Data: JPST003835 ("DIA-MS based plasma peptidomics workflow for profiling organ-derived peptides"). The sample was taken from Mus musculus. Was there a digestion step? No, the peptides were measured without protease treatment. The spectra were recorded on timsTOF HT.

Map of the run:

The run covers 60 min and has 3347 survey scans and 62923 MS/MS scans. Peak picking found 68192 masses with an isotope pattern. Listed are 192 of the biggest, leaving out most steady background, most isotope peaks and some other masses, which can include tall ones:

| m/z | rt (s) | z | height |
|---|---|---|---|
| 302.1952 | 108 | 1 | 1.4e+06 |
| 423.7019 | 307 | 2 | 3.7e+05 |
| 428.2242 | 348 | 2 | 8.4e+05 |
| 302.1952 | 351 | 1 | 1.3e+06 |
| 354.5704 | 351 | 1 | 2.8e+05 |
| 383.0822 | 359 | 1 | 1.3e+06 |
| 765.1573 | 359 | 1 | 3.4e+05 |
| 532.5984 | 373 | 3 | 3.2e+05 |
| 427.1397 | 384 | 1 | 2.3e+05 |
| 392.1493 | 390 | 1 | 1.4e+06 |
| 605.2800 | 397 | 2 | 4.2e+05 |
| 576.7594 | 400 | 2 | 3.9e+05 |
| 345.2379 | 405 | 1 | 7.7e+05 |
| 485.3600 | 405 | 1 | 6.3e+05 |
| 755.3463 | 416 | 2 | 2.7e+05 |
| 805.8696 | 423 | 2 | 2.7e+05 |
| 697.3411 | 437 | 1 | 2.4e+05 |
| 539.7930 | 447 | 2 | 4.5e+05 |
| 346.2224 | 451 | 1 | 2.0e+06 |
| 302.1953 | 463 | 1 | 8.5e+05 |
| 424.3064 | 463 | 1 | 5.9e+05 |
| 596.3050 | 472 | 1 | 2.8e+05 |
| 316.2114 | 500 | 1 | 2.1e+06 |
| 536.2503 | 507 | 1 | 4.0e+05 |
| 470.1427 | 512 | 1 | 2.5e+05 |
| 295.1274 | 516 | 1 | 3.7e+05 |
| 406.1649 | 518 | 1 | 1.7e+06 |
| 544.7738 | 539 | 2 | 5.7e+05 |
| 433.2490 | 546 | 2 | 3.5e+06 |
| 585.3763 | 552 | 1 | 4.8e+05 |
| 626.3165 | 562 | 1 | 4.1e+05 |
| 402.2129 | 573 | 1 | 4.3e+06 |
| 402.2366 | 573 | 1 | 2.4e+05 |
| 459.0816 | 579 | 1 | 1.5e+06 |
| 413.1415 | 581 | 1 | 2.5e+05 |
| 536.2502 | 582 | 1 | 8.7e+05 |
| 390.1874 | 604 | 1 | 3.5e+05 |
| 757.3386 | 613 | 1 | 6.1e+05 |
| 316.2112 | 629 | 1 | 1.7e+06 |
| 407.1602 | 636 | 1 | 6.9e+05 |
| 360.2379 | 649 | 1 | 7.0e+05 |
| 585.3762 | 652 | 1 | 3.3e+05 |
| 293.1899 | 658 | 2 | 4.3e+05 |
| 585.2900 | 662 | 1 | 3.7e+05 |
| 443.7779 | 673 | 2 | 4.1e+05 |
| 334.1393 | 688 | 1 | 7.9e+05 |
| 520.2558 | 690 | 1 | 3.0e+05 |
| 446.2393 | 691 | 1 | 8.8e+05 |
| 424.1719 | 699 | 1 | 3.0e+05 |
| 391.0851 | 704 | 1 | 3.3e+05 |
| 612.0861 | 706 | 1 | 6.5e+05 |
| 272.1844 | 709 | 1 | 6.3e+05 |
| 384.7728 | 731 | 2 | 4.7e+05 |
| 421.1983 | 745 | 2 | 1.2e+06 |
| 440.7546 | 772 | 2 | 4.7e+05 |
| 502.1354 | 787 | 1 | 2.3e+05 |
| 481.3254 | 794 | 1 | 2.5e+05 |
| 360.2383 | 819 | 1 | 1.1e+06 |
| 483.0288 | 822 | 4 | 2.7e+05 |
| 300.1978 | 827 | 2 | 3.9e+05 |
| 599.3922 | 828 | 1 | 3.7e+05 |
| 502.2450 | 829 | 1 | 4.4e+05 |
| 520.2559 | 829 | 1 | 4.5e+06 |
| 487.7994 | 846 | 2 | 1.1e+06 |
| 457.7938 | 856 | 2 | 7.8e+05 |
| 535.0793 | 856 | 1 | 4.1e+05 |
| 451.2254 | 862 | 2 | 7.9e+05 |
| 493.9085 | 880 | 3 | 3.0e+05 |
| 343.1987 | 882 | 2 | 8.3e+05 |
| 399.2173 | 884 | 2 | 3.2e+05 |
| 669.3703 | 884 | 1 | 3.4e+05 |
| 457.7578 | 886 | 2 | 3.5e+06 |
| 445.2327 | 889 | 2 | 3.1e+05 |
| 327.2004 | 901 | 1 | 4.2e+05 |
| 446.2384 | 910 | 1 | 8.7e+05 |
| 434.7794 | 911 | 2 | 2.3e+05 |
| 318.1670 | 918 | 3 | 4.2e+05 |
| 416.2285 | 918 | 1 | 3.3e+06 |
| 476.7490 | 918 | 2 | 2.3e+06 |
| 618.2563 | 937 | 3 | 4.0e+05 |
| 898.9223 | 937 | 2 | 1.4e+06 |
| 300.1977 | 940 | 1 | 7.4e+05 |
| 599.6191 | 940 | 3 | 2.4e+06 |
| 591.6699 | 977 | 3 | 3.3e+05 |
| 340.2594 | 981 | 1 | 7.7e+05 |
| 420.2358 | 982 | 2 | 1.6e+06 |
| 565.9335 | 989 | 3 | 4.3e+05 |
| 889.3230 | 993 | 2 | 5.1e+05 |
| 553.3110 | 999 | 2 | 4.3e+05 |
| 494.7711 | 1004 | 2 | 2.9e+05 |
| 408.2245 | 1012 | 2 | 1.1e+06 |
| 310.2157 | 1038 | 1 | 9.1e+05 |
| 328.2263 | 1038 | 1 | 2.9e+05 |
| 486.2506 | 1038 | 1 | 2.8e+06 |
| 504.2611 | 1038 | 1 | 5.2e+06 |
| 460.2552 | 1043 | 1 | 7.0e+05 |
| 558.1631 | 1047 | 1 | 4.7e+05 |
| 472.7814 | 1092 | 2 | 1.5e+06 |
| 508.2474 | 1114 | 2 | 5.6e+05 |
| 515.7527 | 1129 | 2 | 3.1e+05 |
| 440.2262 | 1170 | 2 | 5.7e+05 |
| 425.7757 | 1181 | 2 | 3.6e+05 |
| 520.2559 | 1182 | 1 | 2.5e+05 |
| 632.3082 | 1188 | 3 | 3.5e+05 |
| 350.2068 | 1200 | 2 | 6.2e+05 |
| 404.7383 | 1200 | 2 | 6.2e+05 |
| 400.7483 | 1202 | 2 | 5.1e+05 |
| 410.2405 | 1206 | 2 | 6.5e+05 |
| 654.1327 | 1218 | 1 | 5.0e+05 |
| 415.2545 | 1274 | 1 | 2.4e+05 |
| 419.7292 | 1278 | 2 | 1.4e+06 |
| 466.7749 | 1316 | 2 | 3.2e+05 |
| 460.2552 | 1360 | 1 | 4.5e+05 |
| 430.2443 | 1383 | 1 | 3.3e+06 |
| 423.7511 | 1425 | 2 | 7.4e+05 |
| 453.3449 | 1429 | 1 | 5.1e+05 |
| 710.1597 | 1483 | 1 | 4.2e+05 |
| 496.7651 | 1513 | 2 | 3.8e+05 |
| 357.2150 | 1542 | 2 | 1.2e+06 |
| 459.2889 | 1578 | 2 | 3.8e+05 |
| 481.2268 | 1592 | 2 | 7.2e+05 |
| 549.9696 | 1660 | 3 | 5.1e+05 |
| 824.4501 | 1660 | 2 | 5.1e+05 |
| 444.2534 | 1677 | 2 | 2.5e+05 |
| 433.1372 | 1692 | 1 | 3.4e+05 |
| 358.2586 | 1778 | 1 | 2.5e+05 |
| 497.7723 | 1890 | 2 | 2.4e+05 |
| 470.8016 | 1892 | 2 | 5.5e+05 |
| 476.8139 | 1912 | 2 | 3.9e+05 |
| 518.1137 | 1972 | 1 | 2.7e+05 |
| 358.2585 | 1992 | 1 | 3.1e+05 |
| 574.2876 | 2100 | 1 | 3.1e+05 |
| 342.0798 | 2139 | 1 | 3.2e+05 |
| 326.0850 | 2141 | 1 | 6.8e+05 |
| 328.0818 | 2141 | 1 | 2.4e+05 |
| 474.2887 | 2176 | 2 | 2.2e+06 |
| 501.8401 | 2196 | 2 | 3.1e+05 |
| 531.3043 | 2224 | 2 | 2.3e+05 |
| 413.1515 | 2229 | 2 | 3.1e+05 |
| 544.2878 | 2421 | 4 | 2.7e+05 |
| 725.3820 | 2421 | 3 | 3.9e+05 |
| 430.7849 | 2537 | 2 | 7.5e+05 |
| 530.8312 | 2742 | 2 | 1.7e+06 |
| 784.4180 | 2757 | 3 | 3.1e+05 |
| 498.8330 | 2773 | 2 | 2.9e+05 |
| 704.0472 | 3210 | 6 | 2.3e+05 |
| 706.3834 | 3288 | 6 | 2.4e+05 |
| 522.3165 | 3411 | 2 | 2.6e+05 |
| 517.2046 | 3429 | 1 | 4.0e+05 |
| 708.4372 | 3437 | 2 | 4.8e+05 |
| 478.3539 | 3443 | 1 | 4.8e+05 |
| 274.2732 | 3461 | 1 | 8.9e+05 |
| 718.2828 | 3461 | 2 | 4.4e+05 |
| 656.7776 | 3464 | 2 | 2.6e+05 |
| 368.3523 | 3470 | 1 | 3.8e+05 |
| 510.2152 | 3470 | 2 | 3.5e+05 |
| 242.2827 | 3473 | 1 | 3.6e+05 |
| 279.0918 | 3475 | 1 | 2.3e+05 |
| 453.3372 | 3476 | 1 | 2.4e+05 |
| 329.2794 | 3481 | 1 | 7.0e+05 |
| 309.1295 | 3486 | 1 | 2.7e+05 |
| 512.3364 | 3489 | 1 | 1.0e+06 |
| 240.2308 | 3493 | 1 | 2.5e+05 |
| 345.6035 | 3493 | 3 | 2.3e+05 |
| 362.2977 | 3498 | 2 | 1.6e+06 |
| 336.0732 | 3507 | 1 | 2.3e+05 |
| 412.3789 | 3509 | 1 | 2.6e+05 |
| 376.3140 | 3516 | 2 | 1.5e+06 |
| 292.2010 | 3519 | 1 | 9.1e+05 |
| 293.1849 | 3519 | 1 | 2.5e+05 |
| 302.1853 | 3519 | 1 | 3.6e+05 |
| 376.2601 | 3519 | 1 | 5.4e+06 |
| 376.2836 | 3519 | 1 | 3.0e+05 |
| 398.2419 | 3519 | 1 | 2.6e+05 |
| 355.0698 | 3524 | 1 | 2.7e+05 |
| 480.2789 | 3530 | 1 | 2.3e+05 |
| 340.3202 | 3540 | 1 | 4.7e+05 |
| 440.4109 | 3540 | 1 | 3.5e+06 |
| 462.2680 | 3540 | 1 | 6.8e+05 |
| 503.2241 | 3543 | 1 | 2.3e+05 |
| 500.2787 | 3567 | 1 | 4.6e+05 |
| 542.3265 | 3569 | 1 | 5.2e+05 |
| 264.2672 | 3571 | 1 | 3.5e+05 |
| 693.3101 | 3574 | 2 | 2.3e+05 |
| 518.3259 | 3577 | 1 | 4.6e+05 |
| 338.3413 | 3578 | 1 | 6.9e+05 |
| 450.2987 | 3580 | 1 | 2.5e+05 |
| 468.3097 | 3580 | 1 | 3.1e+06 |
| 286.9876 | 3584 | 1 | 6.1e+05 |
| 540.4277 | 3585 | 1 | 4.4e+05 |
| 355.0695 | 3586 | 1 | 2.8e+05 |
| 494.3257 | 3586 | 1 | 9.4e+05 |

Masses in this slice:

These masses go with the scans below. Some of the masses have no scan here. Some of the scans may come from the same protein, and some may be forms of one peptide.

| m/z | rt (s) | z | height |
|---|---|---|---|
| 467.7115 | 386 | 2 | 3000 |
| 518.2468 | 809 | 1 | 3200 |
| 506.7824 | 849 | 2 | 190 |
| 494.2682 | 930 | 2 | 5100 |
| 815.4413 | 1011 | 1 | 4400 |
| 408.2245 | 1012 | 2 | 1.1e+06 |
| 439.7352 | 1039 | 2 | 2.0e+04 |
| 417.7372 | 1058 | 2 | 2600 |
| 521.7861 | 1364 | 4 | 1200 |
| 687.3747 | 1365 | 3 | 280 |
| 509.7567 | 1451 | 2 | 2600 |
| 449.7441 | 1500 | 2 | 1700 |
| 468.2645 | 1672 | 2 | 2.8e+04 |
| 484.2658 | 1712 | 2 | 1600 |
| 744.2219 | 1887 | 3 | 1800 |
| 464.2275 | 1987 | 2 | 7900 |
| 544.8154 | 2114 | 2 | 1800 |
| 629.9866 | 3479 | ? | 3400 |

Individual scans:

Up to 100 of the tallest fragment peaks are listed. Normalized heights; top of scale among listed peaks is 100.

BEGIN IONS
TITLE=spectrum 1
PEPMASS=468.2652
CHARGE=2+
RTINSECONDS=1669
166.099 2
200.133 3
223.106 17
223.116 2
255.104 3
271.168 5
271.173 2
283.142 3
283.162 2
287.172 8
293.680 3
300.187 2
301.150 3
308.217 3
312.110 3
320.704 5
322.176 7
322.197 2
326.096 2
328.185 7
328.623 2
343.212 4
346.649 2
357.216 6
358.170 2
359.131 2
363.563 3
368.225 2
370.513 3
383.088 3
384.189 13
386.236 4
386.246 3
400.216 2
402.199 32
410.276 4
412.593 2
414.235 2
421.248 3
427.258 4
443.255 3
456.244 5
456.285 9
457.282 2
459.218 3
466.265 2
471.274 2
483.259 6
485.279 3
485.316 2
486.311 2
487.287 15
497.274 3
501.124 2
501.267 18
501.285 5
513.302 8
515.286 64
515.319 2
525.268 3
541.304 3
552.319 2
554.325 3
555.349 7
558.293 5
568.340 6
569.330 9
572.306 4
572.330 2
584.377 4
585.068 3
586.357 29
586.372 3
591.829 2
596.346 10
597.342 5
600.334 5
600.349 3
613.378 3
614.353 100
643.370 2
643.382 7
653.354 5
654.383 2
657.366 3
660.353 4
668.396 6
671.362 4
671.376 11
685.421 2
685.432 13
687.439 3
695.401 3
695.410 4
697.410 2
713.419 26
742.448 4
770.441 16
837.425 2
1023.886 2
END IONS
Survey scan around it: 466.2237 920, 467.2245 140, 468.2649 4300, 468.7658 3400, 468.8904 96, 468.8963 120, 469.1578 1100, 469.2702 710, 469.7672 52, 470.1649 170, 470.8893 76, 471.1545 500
Identified fragments:
223.11,y2
322.18,y3
421.25,y4
287.17,b3
402.20,b4
515.29,b5
614.35,b6
713.42,b7
357.22,b7 2+
770.44,b8
384.19,b4-H2O
497.27,b5-H2O
596.35,b6-H2O
695.41,b7-H2O
487.29,a5
586.36,a6
685.42,a7
742.45,a8
301.15,int. GKD
328.19,int. DLV
414.24,int. GKDL
427.26,int. DLVV
456.29,int. KDLV
ID: TGKDLVVGF
Match confidence: 99%

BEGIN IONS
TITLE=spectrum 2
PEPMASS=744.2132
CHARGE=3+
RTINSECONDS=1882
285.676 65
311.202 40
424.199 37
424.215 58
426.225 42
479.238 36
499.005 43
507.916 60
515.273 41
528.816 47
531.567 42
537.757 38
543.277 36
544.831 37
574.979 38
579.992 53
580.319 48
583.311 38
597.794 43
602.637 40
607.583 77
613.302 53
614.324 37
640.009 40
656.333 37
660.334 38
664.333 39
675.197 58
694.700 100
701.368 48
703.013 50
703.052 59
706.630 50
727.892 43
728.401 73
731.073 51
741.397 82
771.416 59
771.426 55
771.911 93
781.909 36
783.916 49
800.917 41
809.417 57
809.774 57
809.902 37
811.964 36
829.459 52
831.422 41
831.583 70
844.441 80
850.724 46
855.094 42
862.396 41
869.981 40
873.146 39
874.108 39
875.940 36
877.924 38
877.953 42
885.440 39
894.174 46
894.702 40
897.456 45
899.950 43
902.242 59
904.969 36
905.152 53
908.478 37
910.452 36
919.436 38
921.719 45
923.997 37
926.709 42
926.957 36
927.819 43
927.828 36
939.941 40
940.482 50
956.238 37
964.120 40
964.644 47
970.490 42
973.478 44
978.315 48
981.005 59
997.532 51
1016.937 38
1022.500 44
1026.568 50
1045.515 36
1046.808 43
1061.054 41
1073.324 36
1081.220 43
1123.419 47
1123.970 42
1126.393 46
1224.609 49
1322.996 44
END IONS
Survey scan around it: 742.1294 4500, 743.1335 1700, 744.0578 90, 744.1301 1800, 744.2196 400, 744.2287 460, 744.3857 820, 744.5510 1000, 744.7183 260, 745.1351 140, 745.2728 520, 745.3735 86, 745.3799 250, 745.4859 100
Identified fragments:
675.20,b6
ID: AEDDDEDDDEEDDDDEDDD
Match confidence: 45%
Not ruled out: something unlisted (55%)

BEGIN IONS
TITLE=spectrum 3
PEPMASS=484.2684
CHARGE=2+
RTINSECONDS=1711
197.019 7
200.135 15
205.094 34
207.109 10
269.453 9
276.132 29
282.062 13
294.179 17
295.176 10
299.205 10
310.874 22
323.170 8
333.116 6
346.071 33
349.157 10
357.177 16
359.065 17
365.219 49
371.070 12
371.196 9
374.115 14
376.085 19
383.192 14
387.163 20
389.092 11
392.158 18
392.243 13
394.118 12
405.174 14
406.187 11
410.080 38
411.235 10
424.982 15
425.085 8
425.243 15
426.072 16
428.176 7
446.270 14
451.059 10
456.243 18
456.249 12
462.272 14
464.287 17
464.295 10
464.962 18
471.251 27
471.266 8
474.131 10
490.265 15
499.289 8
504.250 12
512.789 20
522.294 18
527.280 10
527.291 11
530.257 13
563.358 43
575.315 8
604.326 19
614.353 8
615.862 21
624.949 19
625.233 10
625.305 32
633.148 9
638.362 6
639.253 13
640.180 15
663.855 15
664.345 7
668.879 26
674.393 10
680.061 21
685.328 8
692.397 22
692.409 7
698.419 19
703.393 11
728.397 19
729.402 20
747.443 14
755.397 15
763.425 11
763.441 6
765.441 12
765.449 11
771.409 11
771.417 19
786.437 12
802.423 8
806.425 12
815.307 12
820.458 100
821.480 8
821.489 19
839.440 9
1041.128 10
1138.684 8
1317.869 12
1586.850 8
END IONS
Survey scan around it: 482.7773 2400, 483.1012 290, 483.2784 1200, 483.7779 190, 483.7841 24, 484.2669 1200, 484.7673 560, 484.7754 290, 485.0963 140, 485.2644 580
Identified fragments:
294.18,y2
365.22,y3
464.29,y4
563.36,y5
692.40,y6
763.44,y7
820.46,y8
205.09,b2
276.13,b3
405.17,b4
504.25,b5
674.39,y6-H2O
387.16,b4-H2O
357.18,int. GAEV
ID: FGAEVVAKF
Match confidence: 99%

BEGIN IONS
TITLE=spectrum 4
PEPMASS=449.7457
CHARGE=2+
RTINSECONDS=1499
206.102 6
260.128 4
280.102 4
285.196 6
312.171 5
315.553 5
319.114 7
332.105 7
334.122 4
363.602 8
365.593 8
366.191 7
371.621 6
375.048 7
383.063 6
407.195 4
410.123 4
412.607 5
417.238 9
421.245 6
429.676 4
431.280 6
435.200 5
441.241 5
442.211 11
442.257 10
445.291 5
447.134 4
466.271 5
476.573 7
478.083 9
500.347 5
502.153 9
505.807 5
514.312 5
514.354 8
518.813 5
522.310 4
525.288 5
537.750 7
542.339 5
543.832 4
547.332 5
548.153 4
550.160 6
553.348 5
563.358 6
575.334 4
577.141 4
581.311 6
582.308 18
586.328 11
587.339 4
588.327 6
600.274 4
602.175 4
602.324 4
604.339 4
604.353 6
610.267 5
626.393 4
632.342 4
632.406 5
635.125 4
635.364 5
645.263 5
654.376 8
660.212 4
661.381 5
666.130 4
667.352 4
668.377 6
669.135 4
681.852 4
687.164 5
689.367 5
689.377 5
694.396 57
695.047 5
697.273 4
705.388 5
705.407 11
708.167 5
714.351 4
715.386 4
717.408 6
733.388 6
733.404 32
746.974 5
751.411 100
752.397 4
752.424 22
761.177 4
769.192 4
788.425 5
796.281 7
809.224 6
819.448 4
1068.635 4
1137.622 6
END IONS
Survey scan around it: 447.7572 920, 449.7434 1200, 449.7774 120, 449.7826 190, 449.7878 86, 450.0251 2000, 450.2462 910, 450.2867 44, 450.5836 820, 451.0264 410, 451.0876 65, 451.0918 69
Identified fragments:
581.31,y5
694.40,y6
751.41,y7
575.33,b5
632.34,b6
733.40,b7
407.20,y4-H2O
715.39,b7-H2O
705.41,a7
260.13,int. TGT
ID: FGIRTGTF
Match confidence: 99%

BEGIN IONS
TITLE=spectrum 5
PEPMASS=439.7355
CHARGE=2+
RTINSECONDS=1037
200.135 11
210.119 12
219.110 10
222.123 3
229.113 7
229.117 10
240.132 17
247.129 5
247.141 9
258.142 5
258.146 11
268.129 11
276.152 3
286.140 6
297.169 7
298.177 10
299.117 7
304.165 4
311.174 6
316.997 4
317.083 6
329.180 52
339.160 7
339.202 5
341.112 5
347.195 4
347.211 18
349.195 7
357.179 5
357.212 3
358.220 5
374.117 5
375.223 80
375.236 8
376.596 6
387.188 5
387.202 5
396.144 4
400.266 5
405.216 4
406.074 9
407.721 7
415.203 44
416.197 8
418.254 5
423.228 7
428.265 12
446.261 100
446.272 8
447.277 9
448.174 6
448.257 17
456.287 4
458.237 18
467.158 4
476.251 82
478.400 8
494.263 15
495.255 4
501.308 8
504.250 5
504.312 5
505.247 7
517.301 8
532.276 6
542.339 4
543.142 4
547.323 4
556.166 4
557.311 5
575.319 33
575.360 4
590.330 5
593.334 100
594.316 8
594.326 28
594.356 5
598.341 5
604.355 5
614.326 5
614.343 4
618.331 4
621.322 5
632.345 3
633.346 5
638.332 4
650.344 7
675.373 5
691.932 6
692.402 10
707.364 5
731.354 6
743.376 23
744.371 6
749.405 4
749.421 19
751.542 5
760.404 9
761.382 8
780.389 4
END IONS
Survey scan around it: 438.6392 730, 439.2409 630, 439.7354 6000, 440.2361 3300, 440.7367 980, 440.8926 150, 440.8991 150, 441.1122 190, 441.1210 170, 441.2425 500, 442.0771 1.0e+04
Identified fragments:
247.13,y2
375.22,y3
446.26,y4
593.33,y5
297.17,y5 2+
692.40,y6
749.42,y7
286.14,b3
504.25,b5
632.35,b6
761.38,b7
229.12,y2-H2O
357.21,y3-H2O
575.32,y5-H2O
675.37,y6-NH3
268.13,b3-H2O
415.20,b4-H2O
614.33,b6-H2O
743.38,b7-H2O
744.37,b7-NH3
258.15,a3
476.25,a5
304.17,int. GVF
311.17,int. AKE-H2O
329.18,int. AKE
347.21,int. FAK
ID: EGVFAKEV
Match confidence: 99%

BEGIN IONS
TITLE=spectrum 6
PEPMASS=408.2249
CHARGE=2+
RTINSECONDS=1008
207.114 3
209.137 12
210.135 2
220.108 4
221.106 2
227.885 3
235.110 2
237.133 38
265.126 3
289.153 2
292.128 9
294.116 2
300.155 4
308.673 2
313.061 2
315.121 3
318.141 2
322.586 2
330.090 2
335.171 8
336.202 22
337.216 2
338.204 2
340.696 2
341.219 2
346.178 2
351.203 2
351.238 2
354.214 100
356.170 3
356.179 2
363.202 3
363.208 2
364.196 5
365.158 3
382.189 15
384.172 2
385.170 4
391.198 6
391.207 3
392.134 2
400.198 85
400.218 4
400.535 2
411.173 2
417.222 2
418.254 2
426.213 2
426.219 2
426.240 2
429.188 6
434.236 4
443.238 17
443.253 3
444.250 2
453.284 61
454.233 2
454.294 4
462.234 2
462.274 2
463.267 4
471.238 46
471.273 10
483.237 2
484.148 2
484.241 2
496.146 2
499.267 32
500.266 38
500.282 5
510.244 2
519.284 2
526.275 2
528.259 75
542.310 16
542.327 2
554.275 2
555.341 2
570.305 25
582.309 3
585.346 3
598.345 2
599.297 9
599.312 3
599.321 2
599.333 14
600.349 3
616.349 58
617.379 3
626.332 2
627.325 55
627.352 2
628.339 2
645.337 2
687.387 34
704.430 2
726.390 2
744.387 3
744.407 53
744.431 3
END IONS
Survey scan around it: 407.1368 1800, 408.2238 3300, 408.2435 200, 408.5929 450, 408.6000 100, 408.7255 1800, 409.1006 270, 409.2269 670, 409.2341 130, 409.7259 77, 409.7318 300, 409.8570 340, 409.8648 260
Identified fragments:
354.21,y3
453.28,y4
616.35,y5
308.67,y5 2+
687.39,y6
744.41,y7
462.23,b5
599.30,b6
300.16,b6 2+
336.20,y3-H2O
292.13,int. GAY
391.20,int. GAYV
400.20,int. YVH
471.24,int. AYVH
499.27,int. YVHV
ID: AGAYVHVV
Match confidence: 99%

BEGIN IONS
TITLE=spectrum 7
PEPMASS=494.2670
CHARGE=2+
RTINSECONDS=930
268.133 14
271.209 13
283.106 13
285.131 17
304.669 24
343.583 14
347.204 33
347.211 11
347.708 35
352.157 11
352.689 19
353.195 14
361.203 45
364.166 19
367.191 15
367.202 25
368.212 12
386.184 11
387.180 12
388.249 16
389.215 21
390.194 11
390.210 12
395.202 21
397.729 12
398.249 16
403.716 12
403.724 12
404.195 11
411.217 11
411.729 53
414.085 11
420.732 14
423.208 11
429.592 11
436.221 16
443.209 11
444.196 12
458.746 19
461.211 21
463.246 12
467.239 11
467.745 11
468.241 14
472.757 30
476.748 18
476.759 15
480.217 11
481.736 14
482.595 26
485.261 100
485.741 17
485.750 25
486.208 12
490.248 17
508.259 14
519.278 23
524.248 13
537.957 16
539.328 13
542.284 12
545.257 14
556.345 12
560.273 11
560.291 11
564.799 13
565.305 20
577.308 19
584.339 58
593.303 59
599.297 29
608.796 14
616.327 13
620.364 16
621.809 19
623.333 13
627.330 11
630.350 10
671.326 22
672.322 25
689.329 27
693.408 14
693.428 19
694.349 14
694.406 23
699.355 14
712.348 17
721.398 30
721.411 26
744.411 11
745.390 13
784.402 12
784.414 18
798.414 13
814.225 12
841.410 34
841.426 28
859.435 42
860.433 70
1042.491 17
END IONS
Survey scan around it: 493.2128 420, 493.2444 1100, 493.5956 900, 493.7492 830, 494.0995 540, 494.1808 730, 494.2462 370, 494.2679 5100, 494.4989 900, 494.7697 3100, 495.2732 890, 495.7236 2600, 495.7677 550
Identified fragments:
404.20,y3
461.21,y4
560.29,y5
689.33,y6
859.44,y8
584.34,b6
721.40,b7
361.20,b7 2+
411.73,b8 2+
386.18,y3-H2O
443.21,y4-H2O
671.33,y6-H2O
784.40,y7-H2O
841.43,y8-H2O
411.22,b4-NH3
352.69,b7-NH3 2+
271.21,a3
556.35,a6
693.41,a7
485.26,p-H2O 2+
485.75,p-NH3 2+
395.20,int. VGHT
ID: KGIEVGHTF
Match confidence: 99%

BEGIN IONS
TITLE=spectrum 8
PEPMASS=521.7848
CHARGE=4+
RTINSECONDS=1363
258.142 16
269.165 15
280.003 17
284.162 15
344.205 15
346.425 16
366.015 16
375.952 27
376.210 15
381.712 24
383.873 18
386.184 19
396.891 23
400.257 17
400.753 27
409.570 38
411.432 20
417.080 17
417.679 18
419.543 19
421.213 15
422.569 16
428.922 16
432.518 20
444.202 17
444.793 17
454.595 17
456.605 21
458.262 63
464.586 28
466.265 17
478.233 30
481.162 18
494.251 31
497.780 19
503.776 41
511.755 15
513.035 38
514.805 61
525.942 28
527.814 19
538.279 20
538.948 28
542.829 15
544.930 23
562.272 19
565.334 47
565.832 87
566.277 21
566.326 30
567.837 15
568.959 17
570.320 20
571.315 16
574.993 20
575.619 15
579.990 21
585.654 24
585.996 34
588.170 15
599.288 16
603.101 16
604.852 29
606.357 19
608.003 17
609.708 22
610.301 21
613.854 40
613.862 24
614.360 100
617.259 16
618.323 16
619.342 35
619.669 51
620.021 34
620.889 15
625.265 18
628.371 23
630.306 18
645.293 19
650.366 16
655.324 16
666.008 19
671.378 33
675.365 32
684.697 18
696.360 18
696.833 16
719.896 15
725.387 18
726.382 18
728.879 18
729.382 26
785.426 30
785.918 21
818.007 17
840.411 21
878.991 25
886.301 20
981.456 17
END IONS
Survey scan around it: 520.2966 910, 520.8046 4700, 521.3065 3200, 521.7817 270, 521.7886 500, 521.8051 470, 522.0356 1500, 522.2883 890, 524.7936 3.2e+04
Identified fragments:
344.21,y5 2+
400.75,y6 2+
458.26,y7 2+
514.81,y8 2+
565.33,y9 2+
613.85,y10 2+
409.57,y10 3+
671.38,y11 2+
728.88,y12 2+
785.43,y13 2+
585.65,y15 3+
619.34,y16 3+
258.14,b5 2+
628.37,b6
478.23,b9 2+
604.85,y10-H2O 2+
725.39,b7-H2O
840.41,b8-H2O
400.26,int. TGKL
729.38,y12 2+ 13C
ID: EVTGKLDDPTLDIMRKPR
Match confidence: 99%

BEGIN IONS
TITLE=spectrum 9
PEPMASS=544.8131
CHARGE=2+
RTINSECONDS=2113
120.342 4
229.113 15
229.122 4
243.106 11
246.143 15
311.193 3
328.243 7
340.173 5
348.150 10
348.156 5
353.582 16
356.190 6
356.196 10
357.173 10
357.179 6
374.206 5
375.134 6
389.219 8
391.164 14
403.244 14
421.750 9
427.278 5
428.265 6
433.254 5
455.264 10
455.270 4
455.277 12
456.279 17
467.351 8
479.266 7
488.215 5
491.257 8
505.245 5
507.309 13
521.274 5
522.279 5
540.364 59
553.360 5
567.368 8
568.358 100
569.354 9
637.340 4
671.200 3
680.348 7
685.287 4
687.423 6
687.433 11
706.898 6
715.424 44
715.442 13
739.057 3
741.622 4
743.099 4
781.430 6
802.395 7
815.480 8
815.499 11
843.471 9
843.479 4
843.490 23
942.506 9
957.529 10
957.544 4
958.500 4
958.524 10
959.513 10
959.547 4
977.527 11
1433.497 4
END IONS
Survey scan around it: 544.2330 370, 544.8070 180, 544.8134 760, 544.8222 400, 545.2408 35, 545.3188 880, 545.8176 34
Identified fragments:
246.14,y2
374.21,y3
521.27,y4
455.27,b4
568.36,b5
715.42,b6
843.48,b7
957.53,b8
479.27,b8 2+
229.12,y2-NH3
356.19,y3-H2O
357.18,y3-NH3
427.28,a4
540.36,a5
687.43,a6
389.22,int. QIF
958.52,b8 13C
ID: RGIQIFQNL
Match confidence: 99%

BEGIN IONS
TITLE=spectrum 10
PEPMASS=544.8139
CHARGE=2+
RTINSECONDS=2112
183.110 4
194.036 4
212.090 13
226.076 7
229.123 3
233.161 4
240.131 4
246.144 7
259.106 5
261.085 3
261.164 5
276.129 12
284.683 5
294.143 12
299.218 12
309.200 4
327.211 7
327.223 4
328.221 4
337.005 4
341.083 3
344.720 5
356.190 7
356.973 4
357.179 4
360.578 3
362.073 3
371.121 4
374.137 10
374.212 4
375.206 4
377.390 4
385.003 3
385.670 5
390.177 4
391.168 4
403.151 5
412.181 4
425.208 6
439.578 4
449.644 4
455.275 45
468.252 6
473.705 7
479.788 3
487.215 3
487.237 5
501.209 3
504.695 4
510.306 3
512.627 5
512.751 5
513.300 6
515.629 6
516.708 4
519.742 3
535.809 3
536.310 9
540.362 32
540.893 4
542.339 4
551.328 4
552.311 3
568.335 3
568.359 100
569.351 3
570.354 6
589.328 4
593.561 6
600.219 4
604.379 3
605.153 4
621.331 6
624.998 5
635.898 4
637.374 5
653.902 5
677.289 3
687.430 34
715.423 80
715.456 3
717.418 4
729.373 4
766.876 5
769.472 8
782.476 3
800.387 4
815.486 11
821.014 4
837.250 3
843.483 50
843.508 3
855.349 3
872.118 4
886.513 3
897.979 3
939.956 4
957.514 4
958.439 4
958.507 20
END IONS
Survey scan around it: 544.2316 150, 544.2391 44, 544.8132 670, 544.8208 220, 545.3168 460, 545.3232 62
The same precursor as scan 9 and at about the same time. Recurring here: that scan's b4, b5, b6, b7, b8 and y2.
Identified fragments:
246.14,y2
327.21,b3
455.28,b4
568.36,b5
284.68,b5 2+
715.42,b6
843.48,b7
957.51,b8
356.19,y3-H2O
357.18,y3-NH3
309.20,b3-H2O
551.33,b5-NH3
299.22,a3
540.36,a5
687.43,a6
815.49,a7
535.81,p-H2O 2+
536.31,p-NH3 2+
390.18,int. FQN
ID: RGIQIFQNL
Match confidence: 99%

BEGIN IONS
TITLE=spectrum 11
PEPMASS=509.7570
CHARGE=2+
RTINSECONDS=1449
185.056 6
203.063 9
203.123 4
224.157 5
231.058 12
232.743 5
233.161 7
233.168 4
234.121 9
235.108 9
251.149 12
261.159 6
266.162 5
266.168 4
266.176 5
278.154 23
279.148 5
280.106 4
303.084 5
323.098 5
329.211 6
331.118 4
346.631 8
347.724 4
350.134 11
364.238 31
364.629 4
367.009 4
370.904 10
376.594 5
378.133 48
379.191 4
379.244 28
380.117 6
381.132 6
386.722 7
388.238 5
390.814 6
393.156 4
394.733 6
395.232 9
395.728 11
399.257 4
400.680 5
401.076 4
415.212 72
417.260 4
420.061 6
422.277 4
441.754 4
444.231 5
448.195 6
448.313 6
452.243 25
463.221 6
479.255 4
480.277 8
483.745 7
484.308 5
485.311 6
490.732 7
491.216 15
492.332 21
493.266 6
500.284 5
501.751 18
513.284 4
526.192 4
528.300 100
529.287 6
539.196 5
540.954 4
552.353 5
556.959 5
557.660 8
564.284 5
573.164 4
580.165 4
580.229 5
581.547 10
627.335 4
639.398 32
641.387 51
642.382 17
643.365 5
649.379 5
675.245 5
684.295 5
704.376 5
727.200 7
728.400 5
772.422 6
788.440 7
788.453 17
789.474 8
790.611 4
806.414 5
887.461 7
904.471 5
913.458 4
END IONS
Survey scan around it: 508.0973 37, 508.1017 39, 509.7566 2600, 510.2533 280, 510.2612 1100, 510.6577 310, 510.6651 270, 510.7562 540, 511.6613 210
Identified fragments:
278.15,y2
415.21,y3
528.30,y4
641.39,y5
788.45,y6
394.73,y6 2+
452.24,y7 2+
231.06,b2
378.13,b3
491.22,b4
203.06,a2
350.13,a3
463.22,a4
364.24,int. ILH
379.24,int. LHK
492.33,int. ILHK
ID: DDFILHKM
Match confidence: 99%

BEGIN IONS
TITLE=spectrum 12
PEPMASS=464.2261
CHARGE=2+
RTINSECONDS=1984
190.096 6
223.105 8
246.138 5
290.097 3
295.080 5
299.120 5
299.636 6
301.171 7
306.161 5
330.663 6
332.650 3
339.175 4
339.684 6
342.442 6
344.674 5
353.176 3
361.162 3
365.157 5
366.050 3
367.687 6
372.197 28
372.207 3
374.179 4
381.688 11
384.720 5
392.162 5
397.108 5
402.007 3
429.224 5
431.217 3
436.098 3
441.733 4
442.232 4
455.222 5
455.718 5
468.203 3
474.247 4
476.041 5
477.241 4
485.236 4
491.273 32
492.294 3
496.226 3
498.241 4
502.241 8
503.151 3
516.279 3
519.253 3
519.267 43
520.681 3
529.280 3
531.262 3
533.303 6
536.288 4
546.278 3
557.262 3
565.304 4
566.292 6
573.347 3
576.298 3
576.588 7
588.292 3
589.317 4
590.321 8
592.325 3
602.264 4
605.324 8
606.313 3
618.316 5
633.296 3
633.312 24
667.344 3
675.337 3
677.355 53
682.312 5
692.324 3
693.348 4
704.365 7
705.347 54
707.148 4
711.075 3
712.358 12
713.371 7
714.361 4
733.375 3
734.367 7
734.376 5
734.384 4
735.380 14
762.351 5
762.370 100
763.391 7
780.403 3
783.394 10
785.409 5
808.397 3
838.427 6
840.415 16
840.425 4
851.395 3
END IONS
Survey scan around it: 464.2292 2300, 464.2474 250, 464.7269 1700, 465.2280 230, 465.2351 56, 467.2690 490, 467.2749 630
Identified fragments:
223.11,y2
712.36,y5
783.39,y6
840.42,y7
372.20,b4
519.27,b5
705.35,b6
353.18,b6 2+
762.37,b7
381.69,b7 2+
502.24,b5-NH3
491.27,a5
677.36,a6
734.38,a7
455.22,p-H2O 2+
455.72,p-NH3 2+
ID: SGARFWGF
Match confidence: 99%

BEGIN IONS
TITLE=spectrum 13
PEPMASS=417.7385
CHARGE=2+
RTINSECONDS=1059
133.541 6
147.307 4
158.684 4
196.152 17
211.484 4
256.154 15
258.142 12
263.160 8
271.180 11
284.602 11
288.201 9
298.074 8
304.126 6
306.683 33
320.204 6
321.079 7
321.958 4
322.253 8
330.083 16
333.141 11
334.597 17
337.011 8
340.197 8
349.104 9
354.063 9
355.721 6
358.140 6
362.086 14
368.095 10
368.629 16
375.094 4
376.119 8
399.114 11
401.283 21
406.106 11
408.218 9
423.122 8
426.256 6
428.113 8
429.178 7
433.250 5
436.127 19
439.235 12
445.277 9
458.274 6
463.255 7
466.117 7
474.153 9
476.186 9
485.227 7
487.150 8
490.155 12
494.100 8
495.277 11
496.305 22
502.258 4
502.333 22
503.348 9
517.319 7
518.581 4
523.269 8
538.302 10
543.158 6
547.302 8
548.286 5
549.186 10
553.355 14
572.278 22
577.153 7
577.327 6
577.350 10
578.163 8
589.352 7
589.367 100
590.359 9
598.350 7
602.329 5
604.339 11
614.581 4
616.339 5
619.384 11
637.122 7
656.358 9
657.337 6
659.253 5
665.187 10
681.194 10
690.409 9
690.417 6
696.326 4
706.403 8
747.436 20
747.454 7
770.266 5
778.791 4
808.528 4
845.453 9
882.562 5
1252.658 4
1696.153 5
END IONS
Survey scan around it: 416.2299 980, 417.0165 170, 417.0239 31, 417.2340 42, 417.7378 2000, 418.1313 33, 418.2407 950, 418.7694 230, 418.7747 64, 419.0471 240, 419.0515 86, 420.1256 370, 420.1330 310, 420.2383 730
Identified fragments:
288.20,y2
401.28,y3
502.33,y4
589.37,y5
690.42,y6
747.44,y7
333.14,b4
271.18,y2-NH3
ID: SGTSTLRL
Match confidence: 99%

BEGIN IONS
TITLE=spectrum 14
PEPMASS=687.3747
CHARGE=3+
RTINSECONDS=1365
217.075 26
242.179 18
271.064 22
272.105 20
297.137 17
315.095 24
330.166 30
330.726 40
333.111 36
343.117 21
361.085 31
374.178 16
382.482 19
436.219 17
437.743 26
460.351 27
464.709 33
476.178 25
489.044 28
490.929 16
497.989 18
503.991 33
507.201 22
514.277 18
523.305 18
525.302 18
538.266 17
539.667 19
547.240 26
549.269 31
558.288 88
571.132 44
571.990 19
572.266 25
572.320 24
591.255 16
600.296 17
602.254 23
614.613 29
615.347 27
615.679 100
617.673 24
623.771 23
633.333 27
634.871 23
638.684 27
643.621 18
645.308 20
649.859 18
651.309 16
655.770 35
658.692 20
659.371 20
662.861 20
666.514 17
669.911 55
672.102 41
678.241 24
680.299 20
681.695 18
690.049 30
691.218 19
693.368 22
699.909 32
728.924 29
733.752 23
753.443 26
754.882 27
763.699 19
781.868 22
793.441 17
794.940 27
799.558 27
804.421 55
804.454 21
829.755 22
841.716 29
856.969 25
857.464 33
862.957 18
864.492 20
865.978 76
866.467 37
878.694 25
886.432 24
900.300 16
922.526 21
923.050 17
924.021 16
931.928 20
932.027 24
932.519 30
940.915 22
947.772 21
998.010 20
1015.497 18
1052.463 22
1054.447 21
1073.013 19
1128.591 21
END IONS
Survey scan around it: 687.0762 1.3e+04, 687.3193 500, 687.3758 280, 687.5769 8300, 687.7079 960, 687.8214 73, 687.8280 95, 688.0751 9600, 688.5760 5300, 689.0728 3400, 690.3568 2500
Identified fragments:
558.29,y5
804.42,y7
932.52,y8
523.31,y9 2+
865.98,y15 2+
922.53,y16 2+
615.35,y16 3+
330.17,b3
572.27,b5
1015.50,b9
1128.59,b10
864.49,b15 2+
793.44,y14-NH3 2+
856.97,y15-H2O 2+
857.46,y15-NH3 2+
693.37,b12-H2O 2+
681.70,p-NH3 3+
ID: SEIQNVKSELKFVPKGEQ
Match confidence: 90%

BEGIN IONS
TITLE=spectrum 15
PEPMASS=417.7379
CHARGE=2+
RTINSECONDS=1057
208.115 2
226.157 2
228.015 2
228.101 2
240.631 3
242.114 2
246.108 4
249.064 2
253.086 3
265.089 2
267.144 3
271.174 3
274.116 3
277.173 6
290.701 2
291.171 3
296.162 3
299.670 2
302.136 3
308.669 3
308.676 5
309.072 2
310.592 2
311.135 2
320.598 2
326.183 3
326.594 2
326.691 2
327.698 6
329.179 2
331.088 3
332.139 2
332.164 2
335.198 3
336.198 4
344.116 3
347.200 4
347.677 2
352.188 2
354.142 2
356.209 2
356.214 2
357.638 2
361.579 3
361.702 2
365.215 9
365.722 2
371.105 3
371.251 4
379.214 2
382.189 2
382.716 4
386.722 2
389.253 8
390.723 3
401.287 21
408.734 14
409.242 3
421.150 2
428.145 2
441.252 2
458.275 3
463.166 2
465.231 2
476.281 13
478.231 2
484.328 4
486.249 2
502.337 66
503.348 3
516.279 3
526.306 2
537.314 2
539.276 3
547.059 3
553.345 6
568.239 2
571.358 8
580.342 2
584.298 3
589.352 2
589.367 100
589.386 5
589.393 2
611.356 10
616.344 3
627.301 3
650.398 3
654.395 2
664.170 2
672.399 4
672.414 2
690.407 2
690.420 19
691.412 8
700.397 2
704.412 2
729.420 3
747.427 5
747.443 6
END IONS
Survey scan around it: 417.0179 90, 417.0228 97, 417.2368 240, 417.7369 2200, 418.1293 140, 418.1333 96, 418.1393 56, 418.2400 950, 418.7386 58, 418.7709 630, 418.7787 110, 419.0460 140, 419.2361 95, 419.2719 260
The same precursor as scan 13 and at about the same time. The peaks in common include scan 13's y3, y4, y5, y6 and y7.
Identified fragments:
401.29,y3
502.34,y4
589.37,y5
690.42,y6
747.44,y7
246.11,b3
352.19,b7 2+
271.17,y2-NH3
484.33,y4-H2O
571.36,y5-H2O
672.40,y6-H2O
729.42,y7-H2O
365.22,y7-H2O 2+
228.10,b3-H2O
408.73,p-H2O 2+
458.28,int. STLR
ID: SGTSTLRL
Match confidence: 99%

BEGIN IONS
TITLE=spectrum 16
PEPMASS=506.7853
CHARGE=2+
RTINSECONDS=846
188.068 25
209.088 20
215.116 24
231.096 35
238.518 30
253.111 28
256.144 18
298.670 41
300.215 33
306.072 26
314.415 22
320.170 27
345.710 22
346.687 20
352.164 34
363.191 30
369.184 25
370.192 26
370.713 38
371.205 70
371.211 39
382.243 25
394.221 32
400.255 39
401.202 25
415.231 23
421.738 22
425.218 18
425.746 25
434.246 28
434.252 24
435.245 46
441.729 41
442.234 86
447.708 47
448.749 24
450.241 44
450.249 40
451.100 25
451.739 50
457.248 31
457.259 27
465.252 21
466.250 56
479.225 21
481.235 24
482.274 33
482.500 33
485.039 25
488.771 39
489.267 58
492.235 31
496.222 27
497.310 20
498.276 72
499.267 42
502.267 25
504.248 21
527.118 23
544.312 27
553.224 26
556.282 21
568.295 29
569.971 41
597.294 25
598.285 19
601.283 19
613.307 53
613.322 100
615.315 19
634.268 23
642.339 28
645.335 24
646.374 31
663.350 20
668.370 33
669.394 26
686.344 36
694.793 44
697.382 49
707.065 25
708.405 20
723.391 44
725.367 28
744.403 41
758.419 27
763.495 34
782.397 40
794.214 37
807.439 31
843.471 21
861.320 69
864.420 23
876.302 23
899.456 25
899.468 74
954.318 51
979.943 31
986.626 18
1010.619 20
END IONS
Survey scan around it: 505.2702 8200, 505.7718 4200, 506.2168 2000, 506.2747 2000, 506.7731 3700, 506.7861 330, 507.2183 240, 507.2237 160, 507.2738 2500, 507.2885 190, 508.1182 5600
Identified fragments:
369.18,y3
482.27,y4
613.31,y5
371.21,y6 2+
421.74,y7 2+
899.47,y8
450.24,y8 2+
400.26,b4
758.42,b7
352.16,y3-NH3
465.25,y4-NH3
441.73,y8-NH3 2+
382.24,b4-H2O
370.71,b7-H2O 2+
498.28,p-NH3 2+
ID: IGTKMLNHV
Match confidence: 99%

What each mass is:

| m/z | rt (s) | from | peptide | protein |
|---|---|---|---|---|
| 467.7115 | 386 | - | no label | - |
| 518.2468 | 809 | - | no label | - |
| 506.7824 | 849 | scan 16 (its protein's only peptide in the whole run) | IGTKMLNHV | Naa50 (rests on one peptide) |
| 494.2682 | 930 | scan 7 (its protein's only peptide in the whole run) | KGIEVGHTF | Pars2 (rests on one peptide) |
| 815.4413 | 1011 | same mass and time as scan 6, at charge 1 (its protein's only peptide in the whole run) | AGAYVHVV | Tmbim6 (rests on one peptide) |
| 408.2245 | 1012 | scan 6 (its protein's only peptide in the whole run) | AGAYVHVV | Tmbim6 (rests on one peptide) |
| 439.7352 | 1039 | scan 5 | EGVFAKEV | Fasn |
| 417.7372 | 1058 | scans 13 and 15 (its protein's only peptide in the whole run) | SGTSTLRL | Pds5b (rests on one peptide) |
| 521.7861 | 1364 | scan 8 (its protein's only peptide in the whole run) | EVTGKLDDPTLDIMRKPR | Mmp13 (rests on one peptide) |
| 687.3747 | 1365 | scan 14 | SEIQNVKSELKFVPKGEQ | Smpx |
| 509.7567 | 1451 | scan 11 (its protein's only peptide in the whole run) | DDFILHKM | Prkcq (rests on one peptide) |
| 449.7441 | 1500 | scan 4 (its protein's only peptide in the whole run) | FGIRTGTF | Rnf103 (rests on one peptide) |
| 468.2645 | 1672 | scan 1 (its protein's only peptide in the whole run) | TGKDLVVGF | Slc25a17 (rests on one peptide) |
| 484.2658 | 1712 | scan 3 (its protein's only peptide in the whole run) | FGAEVVAKF | Ppp1ca (or a close relative) (rests on one peptide) |
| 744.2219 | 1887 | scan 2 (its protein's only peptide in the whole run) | AEDDDEDDDEEDDDDEDDD (only a guess) | Casz1, if the peptide is right (rests on one peptide) |
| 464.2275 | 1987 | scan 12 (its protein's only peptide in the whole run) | SGARFWGF | Smug1 (rests on one peptide) |
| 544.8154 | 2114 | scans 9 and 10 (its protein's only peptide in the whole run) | RGIQIFQNL | Frmd6 (rests on one peptide) |
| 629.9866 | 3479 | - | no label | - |